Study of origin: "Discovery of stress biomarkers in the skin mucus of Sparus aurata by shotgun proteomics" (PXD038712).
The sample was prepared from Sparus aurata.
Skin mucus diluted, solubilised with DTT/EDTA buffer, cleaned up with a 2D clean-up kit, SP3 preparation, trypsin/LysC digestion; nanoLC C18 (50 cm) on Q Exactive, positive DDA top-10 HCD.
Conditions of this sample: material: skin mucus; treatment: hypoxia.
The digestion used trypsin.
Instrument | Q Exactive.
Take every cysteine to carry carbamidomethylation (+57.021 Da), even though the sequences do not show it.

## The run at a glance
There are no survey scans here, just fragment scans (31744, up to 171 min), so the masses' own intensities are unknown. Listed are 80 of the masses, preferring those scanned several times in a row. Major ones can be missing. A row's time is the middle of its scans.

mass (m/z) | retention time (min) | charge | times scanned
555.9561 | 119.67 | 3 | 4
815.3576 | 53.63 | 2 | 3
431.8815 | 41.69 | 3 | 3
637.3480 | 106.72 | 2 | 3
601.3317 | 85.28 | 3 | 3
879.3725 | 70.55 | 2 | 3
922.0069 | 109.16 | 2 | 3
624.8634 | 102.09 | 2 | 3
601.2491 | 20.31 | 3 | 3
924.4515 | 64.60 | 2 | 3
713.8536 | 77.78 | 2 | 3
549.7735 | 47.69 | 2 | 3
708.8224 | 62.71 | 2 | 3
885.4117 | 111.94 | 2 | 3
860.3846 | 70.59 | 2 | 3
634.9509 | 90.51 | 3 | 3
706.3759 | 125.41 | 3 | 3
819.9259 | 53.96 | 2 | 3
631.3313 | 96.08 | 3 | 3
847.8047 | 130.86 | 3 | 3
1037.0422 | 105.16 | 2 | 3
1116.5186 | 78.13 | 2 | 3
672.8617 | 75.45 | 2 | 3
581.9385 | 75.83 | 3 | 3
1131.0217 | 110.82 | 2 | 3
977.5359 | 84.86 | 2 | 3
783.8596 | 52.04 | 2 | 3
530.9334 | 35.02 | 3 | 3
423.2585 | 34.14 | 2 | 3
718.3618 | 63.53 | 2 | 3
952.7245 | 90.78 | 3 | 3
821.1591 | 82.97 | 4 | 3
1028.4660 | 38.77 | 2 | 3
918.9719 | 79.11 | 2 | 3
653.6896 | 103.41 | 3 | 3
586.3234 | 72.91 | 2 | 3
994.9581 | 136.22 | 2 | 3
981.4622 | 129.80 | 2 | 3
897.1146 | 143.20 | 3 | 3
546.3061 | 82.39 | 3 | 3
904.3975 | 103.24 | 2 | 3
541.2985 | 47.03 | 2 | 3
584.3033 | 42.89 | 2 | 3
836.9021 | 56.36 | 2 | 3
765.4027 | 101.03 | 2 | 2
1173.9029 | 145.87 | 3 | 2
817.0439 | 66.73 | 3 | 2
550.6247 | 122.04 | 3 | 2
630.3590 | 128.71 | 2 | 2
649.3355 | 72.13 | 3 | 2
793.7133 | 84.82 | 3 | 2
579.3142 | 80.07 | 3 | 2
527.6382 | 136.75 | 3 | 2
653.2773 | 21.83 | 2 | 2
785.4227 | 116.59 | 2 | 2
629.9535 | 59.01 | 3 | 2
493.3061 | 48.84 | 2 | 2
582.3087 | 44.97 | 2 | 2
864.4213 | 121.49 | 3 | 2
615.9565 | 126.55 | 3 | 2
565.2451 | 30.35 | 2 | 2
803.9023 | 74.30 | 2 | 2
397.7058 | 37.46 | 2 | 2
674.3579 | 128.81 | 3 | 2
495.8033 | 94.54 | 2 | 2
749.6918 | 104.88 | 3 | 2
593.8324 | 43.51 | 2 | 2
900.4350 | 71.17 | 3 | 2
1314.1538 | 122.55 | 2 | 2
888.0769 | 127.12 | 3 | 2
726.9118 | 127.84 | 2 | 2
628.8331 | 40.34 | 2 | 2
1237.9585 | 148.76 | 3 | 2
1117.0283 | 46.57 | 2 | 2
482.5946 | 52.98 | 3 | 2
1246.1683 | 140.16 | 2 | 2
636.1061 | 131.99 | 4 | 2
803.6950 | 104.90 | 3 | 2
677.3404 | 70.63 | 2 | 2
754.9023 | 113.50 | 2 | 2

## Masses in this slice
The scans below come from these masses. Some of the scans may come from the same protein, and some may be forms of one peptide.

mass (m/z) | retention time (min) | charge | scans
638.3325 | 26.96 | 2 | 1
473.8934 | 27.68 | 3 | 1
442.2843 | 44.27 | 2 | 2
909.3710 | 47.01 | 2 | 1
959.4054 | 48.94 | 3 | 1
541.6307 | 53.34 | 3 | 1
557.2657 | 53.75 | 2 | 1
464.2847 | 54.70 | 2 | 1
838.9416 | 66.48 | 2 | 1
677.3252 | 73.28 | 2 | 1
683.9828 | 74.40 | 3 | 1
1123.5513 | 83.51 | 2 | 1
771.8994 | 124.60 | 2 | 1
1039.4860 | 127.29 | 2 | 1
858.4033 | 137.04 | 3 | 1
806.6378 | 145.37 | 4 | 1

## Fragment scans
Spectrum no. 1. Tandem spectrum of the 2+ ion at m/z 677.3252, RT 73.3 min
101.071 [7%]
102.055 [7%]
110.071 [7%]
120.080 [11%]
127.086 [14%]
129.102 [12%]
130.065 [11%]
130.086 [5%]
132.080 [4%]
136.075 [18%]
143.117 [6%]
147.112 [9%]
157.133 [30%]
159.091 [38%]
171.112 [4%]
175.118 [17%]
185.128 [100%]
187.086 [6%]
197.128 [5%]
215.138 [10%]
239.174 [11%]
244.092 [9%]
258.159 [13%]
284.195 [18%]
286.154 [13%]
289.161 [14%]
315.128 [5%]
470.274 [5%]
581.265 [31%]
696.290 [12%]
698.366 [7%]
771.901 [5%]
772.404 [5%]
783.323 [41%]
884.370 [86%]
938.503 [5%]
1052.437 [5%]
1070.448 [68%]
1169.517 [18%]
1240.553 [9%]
Candidate: IAVWTSDYENR
Reliability: 99%
Assignments:
m/z 175.12: y1
m/z 289.16: y2
m/z 581.27: y4
m/z 696.29: y5
m/z 783.32: y6
m/z 884.37: y7
m/z 1070.45: y8
m/z 1169.52: y9
m/z 1240.55: y10
m/z 185.13: b2
m/z 284.20: b3
m/z 470.27: b4
m/z 1052.44: y8-H2O
m/z 157.13: a2
m/z 143.12: int(AV-CO)
m/z 171.11: int(AV)
m/z 244.09: int(EN)
m/z 258.16: int(VW-CO)
m/z 286.15: int(VW)
m/z 102.06: imm E
m/z 136.08: imm Y
m/z 159.09: imm W

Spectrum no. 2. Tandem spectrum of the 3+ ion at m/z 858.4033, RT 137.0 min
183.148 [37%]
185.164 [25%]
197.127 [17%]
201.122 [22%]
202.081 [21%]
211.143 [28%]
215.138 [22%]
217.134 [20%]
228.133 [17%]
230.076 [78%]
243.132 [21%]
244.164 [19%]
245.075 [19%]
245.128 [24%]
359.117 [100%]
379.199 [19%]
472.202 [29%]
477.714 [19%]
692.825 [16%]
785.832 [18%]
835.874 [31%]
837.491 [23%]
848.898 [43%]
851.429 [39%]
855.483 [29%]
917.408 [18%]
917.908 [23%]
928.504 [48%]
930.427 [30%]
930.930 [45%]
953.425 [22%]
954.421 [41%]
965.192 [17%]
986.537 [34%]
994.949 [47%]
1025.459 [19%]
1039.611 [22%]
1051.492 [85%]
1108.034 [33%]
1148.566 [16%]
Candidate: NDEIIEYGPFRDVAPFSEDTMK
Reliability: 90%
Assignments:
m/z 379.20: y3
m/z 954.42: y8
m/z 477.71: y8 2+
m/z 1025.46: y9
m/z 848.90: y15 2+
m/z 930.43: y16 2+
m/z 994.95: y17 2+
m/z 1051.49: y18 2+
m/z 1108.03: y19 2+
m/z 230.08: b2
m/z 359.12: b3
m/z 472.20: b4
m/z 202.08: a2
m/z 215.14: int(EI-CO)
m/z 217.13: int(PF-CO)
m/z 243.13: int(EI)
m/z 245.08: int(DE)
m/z 245.13: int(PF)
m/z 930.93: y16 2+ isotope

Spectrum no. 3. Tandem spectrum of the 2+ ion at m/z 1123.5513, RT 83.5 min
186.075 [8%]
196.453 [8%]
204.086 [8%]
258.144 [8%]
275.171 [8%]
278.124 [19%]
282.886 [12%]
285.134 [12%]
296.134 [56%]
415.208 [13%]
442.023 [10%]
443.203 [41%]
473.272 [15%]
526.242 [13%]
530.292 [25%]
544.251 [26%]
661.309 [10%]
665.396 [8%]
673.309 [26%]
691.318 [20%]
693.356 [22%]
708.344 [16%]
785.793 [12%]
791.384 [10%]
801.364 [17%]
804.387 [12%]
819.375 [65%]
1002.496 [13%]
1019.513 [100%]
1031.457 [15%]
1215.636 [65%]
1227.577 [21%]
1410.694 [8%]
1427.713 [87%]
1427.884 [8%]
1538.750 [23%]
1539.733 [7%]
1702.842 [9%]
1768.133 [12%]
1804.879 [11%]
Candidate: ASHFTFQPDPVPTQYGPTQK
Reliability: 99%
Assignments:
m/z 275.17: y2
m/z 473.27: y4
m/z 530.29: y5
m/z 693.36: y6
m/z 1019.51: y9
m/z 1215.64: y11
m/z 1427.71: y13
m/z 1702.84: y15
m/z 296.13: b3
m/z 443.20: b4
m/z 544.25: b5
m/z 691.32: b6
m/z 819.38: b7
m/z 1031.46: b9
m/z 1227.58: b11
m/z 258.14: y2-NH3
m/z 804.39: y7-NH3
m/z 1002.50: y9-NH3
m/z 1410.69: y13-NH3
m/z 1538.75: y14-NH3
m/z 278.12: b3-H2O
m/z 526.24: b5-H2O
m/z 673.31: b6-H2O
m/z 801.36: b7-H2O
m/z 415.21: a4
m/z 791.38: a7
m/z 285.13: int(HF)

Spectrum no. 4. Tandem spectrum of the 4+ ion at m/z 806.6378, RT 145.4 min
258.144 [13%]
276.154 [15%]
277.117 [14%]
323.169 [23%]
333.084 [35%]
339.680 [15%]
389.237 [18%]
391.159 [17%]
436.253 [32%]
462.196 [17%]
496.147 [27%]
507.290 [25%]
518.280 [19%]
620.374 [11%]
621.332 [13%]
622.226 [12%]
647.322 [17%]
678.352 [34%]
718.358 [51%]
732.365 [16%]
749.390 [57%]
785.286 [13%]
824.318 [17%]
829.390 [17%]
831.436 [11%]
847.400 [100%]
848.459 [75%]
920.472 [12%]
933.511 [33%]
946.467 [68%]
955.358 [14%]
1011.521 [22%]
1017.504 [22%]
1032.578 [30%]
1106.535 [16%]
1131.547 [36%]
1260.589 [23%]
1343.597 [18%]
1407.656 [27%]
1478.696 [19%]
Candidate: ALPPQIANGAVYCGDFAAFENAVEAEELEK
Reliability: 99%
Assignments:
m/z 276.15: y2
m/z 389.24: y3
m/z 518.28: y4
m/z 647.32: y5
m/z 718.36: y6
m/z 847.40: y7
m/z 946.47: y8
m/z 1017.50: y9
m/z 1131.55: y10
m/z 1260.59: y11
m/z 1407.66: y12
m/z 1478.70: y13
m/z 507.29: b5
m/z 620.37: b6
m/z 933.51: b10
m/z 1032.58: b11
m/z 258.14: y2-H2O
m/z 829.39: y7-H2O
m/z 277.12: int(FE)
m/z 323.17: int(PPQ)
m/z 333.08: int(CGD)
m/z 391.16: int(FEN)
m/z 436.25: int(LPPQ)
m/z 462.20: int(AFEN)
m/z 496.15: int(YCGD)
m/z 621.33: int(PPQIAN)

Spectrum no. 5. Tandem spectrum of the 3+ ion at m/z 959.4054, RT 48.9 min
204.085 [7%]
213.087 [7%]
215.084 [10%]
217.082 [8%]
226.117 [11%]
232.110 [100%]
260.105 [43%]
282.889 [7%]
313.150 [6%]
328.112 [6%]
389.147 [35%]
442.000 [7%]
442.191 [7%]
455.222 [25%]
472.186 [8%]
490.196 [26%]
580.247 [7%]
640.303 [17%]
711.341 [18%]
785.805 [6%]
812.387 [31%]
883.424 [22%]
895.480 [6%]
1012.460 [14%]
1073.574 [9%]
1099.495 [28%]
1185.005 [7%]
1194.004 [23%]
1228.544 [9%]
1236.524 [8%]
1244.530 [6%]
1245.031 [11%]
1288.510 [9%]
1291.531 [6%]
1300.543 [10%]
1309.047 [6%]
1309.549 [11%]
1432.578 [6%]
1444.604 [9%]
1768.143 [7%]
Candidate: CVETPQSEKDEESEESEATAGQHGEL
Reliability: 90%
Assignments:
m/z 455.22: y4
m/z 640.30: y6
m/z 711.34: y7
m/z 812.39: y8
m/z 883.42: y9
m/z 1012.46: y10
m/z 1099.50: y11
m/z 1228.54: y12
m/z 1444.60: y14
m/z 1194.00: y22 2+
m/z 1244.53: y23 2+
m/z 1309.05: y24 2+
m/z 260.11: b2
m/z 389.15: b3
m/z 490.20: b4
m/z 1432.58: b12
m/z 1185.01: y22-H2O 2+
m/z 1300.54: y24-NH3 2+
m/z 472.19: b4-H2O
m/z 232.11: a2
m/z 217.08: int(SE)
m/z 226.12: int(PQ)
m/z 313.15: int(PQS)
m/z 442.19: int(PQSE)
m/z 1245.03: y23 2+ isotope
m/z 1309.55: y24 2+ isotope

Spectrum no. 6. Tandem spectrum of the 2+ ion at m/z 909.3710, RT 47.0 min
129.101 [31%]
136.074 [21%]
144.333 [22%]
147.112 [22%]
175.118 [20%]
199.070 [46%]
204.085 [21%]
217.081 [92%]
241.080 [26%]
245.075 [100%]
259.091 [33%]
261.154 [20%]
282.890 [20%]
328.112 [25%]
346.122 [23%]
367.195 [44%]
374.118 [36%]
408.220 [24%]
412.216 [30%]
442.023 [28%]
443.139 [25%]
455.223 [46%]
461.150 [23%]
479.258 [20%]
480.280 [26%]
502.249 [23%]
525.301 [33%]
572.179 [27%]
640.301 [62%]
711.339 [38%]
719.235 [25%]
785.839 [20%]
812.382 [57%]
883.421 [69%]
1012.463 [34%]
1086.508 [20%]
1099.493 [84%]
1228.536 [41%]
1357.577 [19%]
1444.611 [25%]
Compared with scan 5, the neutral mass is about 1058.47 Da lighter. Recurring here: scan 5's y6, y7, y8, y9, y10, y11, y12 and y14. Shifted by that mass: scan 5's b12 to 374.12 (b3 here).
Candidate: DEESEESEATAGQHGEL
Reliability: 99%
Assignments:
m/z 455.22: y4
m/z 640.30: y6
m/z 711.34: y7
m/z 812.38: y8
m/z 883.42: y9
m/z 1012.46: y10
m/z 1099.49: y11
m/z 1228.54: y12
m/z 1357.58: y13
m/z 1444.61: y14
m/z 245.08: b2
m/z 374.12: b3
m/z 461.15: b4
m/z 719.24: b6
m/z 443.14: b4-H2O
m/z 572.18: b5-H2O
m/z 217.08: a2
m/z 346.12: a3
m/z 241.08: int(EE-H2O)
m/z 259.09: int(EE)

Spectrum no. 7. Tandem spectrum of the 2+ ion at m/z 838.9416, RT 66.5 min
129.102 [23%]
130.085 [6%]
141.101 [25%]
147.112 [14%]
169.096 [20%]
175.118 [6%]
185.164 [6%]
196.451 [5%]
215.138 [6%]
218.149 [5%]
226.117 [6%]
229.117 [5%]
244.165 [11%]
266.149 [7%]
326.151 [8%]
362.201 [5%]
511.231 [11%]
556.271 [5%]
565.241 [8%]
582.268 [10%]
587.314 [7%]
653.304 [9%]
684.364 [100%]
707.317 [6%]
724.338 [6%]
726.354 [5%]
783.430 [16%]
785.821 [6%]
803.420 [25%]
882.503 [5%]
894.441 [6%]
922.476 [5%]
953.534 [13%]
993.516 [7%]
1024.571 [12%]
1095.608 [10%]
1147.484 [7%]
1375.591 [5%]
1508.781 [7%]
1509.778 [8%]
Candidate: APPMNAAAAVVPPGASGAK
Reliability: 99%
Assignments:
m/z 147.11: y1
m/z 218.15: y2
m/z 362.20: y4
m/z 587.31: y7
m/z 684.36: y8
m/z 783.43: y9
m/z 882.50: y10
m/z 953.53: y11
m/z 1024.57: y12
m/z 1095.61: y13
m/z 1508.78: y17
m/z 803.42: y18 2+
m/z 169.10: b2
m/z 266.15: b3
m/z 511.23: b5
m/z 582.27: b6
m/z 653.30: b7
m/z 724.34: b8
m/z 894.44: b10
m/z 993.52: b11
m/z 129.10: y1-H2O
m/z 130.09: y1-NH3
m/z 565.24: b6-NH3
m/z 707.32: b8-NH3
m/z 141.10: a2
m/z 226.12: int(PGA)
m/z 326.15: int(PPM)
m/z 1509.78: y17 isotope

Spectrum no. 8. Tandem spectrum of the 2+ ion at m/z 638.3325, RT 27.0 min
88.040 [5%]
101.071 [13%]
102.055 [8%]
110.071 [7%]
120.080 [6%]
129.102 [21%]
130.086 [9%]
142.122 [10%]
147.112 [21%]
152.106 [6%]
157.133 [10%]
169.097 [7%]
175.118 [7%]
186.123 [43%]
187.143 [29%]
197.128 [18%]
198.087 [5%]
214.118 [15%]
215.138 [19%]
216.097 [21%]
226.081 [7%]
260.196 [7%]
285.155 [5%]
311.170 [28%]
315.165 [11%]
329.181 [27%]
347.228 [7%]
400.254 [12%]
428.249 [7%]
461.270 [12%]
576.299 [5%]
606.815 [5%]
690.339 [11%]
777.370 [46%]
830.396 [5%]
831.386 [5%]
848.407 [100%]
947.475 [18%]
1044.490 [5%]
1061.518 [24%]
Candidate: LTNVASNDNSLK
Reliability: 99%
Assignments:
m/z 147.11: y1
m/z 260.20: y2
m/z 347.23: y3
m/z 461.27: y4
m/z 576.30: y5
m/z 690.34: y6
m/z 777.37: y7
m/z 848.41: y8
m/z 947.48: y9
m/z 1061.52: y10
m/z 215.14: b2
m/z 329.18: b3
m/z 428.25: b4
m/z 129.10: y1-H2O
m/z 130.09: y1-NH3
m/z 830.40: y8-H2O
m/z 831.39: y8-NH3
m/z 1044.49: y10-NH3
m/z 197.13: b2-H2O
m/z 311.17: b3-H2O
m/z 187.14: a2
m/z 400.25: a4
m/z 186.12: int(NV-CO)
m/z 198.09: int(TN-H2O)
m/z 214.12: int(NV)
m/z 216.10: int(TN)
m/z 285.16: int(NVA)
m/z 315.17: int(TNV)
m/z 88.04: imm D

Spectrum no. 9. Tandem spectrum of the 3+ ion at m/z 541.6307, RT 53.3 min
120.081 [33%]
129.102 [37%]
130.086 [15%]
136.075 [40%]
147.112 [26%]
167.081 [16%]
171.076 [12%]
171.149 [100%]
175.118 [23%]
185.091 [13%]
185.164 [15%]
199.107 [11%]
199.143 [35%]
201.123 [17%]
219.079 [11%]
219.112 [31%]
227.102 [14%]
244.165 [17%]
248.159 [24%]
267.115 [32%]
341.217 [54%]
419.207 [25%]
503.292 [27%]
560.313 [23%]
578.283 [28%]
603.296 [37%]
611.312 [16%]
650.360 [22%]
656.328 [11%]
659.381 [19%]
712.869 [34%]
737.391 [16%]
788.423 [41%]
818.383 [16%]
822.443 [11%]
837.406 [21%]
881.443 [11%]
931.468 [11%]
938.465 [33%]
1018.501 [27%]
Candidate: VVLGVHSLSQPEETK
Reliability: 99%
Assignments:
m/z 147.11: y1
m/z 248.16: y2
m/z 603.30: y5
m/z 818.38: y7
m/z 931.47: y8
m/z 1018.50: y9
m/z 578.28: y10 2+
m/z 656.33: y12 2+
m/z 712.87: y13 2+
m/z 199.14: b2
m/z 129.10: y1-H2O
m/z 130.09: y1-NH3
m/z 171.15: a2

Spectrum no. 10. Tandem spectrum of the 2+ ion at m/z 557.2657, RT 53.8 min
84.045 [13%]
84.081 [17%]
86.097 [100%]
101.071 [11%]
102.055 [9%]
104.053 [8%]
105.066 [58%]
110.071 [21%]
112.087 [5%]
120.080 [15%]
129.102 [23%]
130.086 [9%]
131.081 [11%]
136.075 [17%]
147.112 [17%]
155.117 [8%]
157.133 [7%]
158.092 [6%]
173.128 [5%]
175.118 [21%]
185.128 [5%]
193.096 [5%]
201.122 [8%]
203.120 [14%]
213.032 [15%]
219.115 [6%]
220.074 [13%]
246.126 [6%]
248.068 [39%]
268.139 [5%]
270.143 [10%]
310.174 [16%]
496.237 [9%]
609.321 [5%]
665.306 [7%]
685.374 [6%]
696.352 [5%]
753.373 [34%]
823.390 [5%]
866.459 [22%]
Candidate: SCLGSLGEYK
Reliability: 99%
Assignments:
m/z 147.11: y1
m/z 310.17: y2
m/z 496.24: y4
m/z 609.32: y5
m/z 696.35: y6
m/z 753.37: y7
m/z 866.46: y8
m/z 248.07: b2
m/z 129.10: y1-H2O
m/z 130.09: y1-NH3
m/z 220.07: a2
m/z 173.13: int(SL-CO)
m/z 201.12: int(SL)
m/z 84.05: imm E-H2O
m/z 84.08: imm K-NH3
m/z 86.10: imm L/I
m/z 102.06: imm E
m/z 136.08: imm Y

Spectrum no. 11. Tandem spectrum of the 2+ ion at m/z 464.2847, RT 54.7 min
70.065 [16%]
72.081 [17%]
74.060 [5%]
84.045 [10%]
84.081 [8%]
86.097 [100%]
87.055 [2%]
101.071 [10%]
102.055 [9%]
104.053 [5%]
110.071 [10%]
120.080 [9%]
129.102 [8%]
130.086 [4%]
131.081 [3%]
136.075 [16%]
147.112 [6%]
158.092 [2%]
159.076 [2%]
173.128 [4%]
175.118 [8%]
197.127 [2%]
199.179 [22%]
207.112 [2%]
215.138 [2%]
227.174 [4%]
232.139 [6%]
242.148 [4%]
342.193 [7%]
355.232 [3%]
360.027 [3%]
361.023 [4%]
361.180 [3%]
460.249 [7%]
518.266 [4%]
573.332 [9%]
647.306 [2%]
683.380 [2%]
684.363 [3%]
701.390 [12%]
Candidate: IIQLVEGR
Reliability: 99%
Assignments:
m/z 175.12: y1
m/z 232.14: y2
m/z 361.18: y3
m/z 460.25: y4
m/z 573.33: y5
m/z 701.39: y6
m/z 227.17: b2
m/z 355.23: b3
m/z 158.09: y1-NH3
m/z 683.38: y6-H2O
m/z 684.36: y6-NH3
m/z 342.19: y6-H2O 2+
m/z 199.18: a2
m/z 242.15: int(IQ)
m/z 72.08: imm V
m/z 84.05: imm E-H2O
m/z 86.10: imm L/I
m/z 101.07: imm Q
m/z 102.06: imm E

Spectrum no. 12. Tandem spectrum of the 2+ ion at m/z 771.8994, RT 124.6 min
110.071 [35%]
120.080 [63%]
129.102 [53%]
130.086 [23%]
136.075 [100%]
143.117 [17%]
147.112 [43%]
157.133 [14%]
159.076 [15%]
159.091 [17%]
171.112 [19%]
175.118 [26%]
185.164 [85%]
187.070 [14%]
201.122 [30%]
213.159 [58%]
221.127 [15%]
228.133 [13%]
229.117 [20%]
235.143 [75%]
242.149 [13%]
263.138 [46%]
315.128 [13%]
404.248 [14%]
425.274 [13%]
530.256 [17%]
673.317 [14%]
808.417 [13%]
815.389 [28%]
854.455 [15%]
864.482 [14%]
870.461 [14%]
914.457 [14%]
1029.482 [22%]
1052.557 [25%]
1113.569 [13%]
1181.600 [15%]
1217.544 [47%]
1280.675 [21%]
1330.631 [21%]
Candidate: IVIGMDVAASEFYK
Reliability: 99%
Assignments:
m/z 147.11: y1
m/z 673.32: y5
m/z 815.39: y7
m/z 914.46: y8
m/z 1029.48: y9
m/z 1217.54: y11
m/z 1330.63: y12
m/z 213.16: b2
m/z 129.10: y1-H2O
m/z 130.09: y1-NH3
m/z 185.16: a2
m/z 143.12: int(IG-CO)
m/z 159.08: int(AS)
m/z 171.11: int(IG)
m/z 242.15: int(VAA)
m/z 120.08: imm F
m/z 136.08: imm Y

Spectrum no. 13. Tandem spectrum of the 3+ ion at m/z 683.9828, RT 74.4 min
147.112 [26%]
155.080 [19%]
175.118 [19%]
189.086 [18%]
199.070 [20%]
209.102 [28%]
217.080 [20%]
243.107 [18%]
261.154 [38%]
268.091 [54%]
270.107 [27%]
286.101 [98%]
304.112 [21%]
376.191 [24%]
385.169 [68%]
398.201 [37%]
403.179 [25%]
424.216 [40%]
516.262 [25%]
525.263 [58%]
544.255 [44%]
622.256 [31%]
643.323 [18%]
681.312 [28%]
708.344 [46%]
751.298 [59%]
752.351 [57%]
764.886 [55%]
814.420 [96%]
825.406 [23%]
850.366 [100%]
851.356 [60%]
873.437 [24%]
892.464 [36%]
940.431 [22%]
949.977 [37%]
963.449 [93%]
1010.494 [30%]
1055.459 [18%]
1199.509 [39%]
Candidate: AHPPMFAVGSDDSNVTYGGK
Reliability: 99%
Assignments:
m/z 147.11: y1
m/z 261.15: y3
m/z 424.22: y4
m/z 525.26: y5
m/z 825.41: y8
m/z 940.43: y9
m/z 1055.46: y10
m/z 1199.51: y12
m/z 209.10: b2
m/z 681.31: b6
m/z 752.35: b7
m/z 544.26: int(PPMFA)
m/z 643.32: int(PPMFAV)

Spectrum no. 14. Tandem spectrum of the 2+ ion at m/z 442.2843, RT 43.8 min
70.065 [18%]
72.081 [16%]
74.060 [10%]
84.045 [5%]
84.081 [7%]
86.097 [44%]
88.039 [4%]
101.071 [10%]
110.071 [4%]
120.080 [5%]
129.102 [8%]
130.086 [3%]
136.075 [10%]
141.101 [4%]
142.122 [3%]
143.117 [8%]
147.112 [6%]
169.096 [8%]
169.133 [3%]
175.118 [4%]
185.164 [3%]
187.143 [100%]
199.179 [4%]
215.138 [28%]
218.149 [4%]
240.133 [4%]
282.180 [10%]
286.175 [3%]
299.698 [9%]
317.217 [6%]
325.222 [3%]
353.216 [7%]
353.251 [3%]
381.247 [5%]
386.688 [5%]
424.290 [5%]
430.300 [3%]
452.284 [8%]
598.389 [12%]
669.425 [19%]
Candidate: TIAPALVAK
Reliability: 99%
Assignments:
m/z 147.11: y1
m/z 218.15: y2
m/z 317.22: y3
m/z 430.30: y4
m/z 598.39: y6
m/z 299.70: y6 2+
m/z 669.43: y7
m/z 215.14: b2
m/z 286.18: b3
m/z 129.10: y1-H2O
m/z 130.09: y1-NH3
m/z 74.06: a1
m/z 187.14: a2
m/z 141.10: int(AP-CO)
m/z 169.10: int(AP)
m/z 240.13: int(APA)
m/z 282.18: int(IAP)
m/z 353.22: int(IAPA)
m/z 381.25: int(PALV)
m/z 452.28: int(PALVA)
m/z 70.07: imm P
m/z 72.08: imm V
m/z 84.08: imm K-NH3
m/z 86.10: imm L/I

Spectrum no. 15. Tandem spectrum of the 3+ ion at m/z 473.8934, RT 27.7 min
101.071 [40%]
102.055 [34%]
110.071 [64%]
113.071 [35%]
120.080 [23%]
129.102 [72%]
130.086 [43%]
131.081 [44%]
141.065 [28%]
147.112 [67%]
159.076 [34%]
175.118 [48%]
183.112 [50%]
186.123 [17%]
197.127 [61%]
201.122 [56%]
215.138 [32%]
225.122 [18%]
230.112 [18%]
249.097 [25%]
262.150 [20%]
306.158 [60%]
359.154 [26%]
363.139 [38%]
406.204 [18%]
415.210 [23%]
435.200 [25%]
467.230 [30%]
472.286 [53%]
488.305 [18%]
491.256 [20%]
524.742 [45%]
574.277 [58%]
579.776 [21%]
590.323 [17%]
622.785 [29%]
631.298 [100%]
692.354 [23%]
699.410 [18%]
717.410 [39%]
Candidate: GTNVDRDNLEMR
Reliability: 99%
Assignments:
m/z 175.12: y1
m/z 306.16: y2
m/z 435.20: y3
m/z 467.23: y7 2+
m/z 524.74: y8 2+
m/z 574.28: y9 2+
m/z 631.30: y10 2+
m/z 159.08: b2
m/z 622.79: y10-NH3 2+
m/z 141.07: b2-H2O
m/z 131.08: a2
m/z 102.06: imm E

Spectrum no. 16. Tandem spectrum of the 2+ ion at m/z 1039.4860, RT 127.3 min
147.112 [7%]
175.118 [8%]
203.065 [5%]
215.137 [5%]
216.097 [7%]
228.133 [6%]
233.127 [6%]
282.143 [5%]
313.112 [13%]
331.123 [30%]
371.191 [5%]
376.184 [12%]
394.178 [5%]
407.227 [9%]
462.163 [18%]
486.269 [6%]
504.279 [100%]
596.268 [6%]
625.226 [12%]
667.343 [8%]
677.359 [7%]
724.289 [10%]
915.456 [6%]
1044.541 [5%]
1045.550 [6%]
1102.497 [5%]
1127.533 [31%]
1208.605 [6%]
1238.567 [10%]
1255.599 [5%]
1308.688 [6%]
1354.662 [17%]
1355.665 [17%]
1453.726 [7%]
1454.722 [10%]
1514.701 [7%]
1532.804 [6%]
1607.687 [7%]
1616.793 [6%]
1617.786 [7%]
Candidate: DSQMYVVQPDTFYPPYK
Reliability: 99%
Assignments:
m/z 147.11: y1
m/z 407.23: y3
m/z 504.28: y4
m/z 667.34: y5
m/z 915.46: y7
m/z 1127.53: y9
m/z 1255.60: y10
m/z 1354.66: y11
m/z 1453.73: y12
m/z 1616.79: y13
m/z 203.07: b2
m/z 331.12: b3
m/z 462.16: b4
m/z 625.23: b5
m/z 724.29: b6
m/z 486.27: y4-H2O
m/z 1238.57: y10-NH3
m/z 313.11: b3-H2O
m/z 216.10: int(SQ)
m/z 228.13: int(VQ)
m/z 394.18: int(MYV)
m/z 1355.67: y11 isotope
m/z 1454.72: y12 isotope
m/z 1617.79: y13 isotope

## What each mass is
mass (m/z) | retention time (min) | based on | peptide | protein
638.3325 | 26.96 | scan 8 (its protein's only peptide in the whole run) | LTNVASNDNSLK | Aquaporin-3 (T1T009) (rests on one peptide)
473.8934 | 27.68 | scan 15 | GTNVDRDNLEMR | CASP6
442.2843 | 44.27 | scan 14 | TIAPALVAK | ENO1
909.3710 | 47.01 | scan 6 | DEESEESEATAGQHGEL | CRELD2
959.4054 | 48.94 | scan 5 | CVETPQSEKDEESEESEATAGQHGEL | CRELD2
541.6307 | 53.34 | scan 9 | VVLGVHSLSQPEETK | cfd
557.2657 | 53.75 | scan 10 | SCLGSLGEYK | CASP6
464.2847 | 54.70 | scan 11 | IIQLVEGR | BPNT1
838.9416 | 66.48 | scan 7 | APPMNAAAAVVPPGASGAK | rela
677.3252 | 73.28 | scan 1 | IAVWTSDYENR | EIF4E
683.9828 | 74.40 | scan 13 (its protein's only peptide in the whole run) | AHPPMFAVGSDDSNVTYGGK | SEH1L (rests on one peptide)
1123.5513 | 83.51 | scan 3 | ASHFTFQPDPVPTQYGPTQK | BCKDHB
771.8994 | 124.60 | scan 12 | IVIGMDVAASEFYK | ENO1
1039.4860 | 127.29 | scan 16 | DSQMYVVQPDTFYPPYK | fgb
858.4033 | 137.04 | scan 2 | NDEIIEYGPFRDVAPFSEDTMK | RPN1
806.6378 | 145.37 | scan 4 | ALPPQIANGAVYCGDFAAFENAVEAEELEK | SH3 domain-binding glutamic acid-rich-like protein 3 (A0A671VR41)

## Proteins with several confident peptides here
- Scans 5 and 6: 2 peptides of Cysteine-rich with EGF-like domains 2 (CRELD2, A0A671TPY7). These scans cover residues 337-362 of its 362 residues.
- Scans 10 and 15: 2 peptides of Caspase-6 (CASP6, A0A671WS44). These scans cover residues 35-44 and 72-83 of its 295 residues.
- Scans 12 and 14: 2 peptides of phosphopyruvate hydratase (ENO1, A0A671TRG5). These scans cover residues 72-80 and 240-253 of its 435 residues.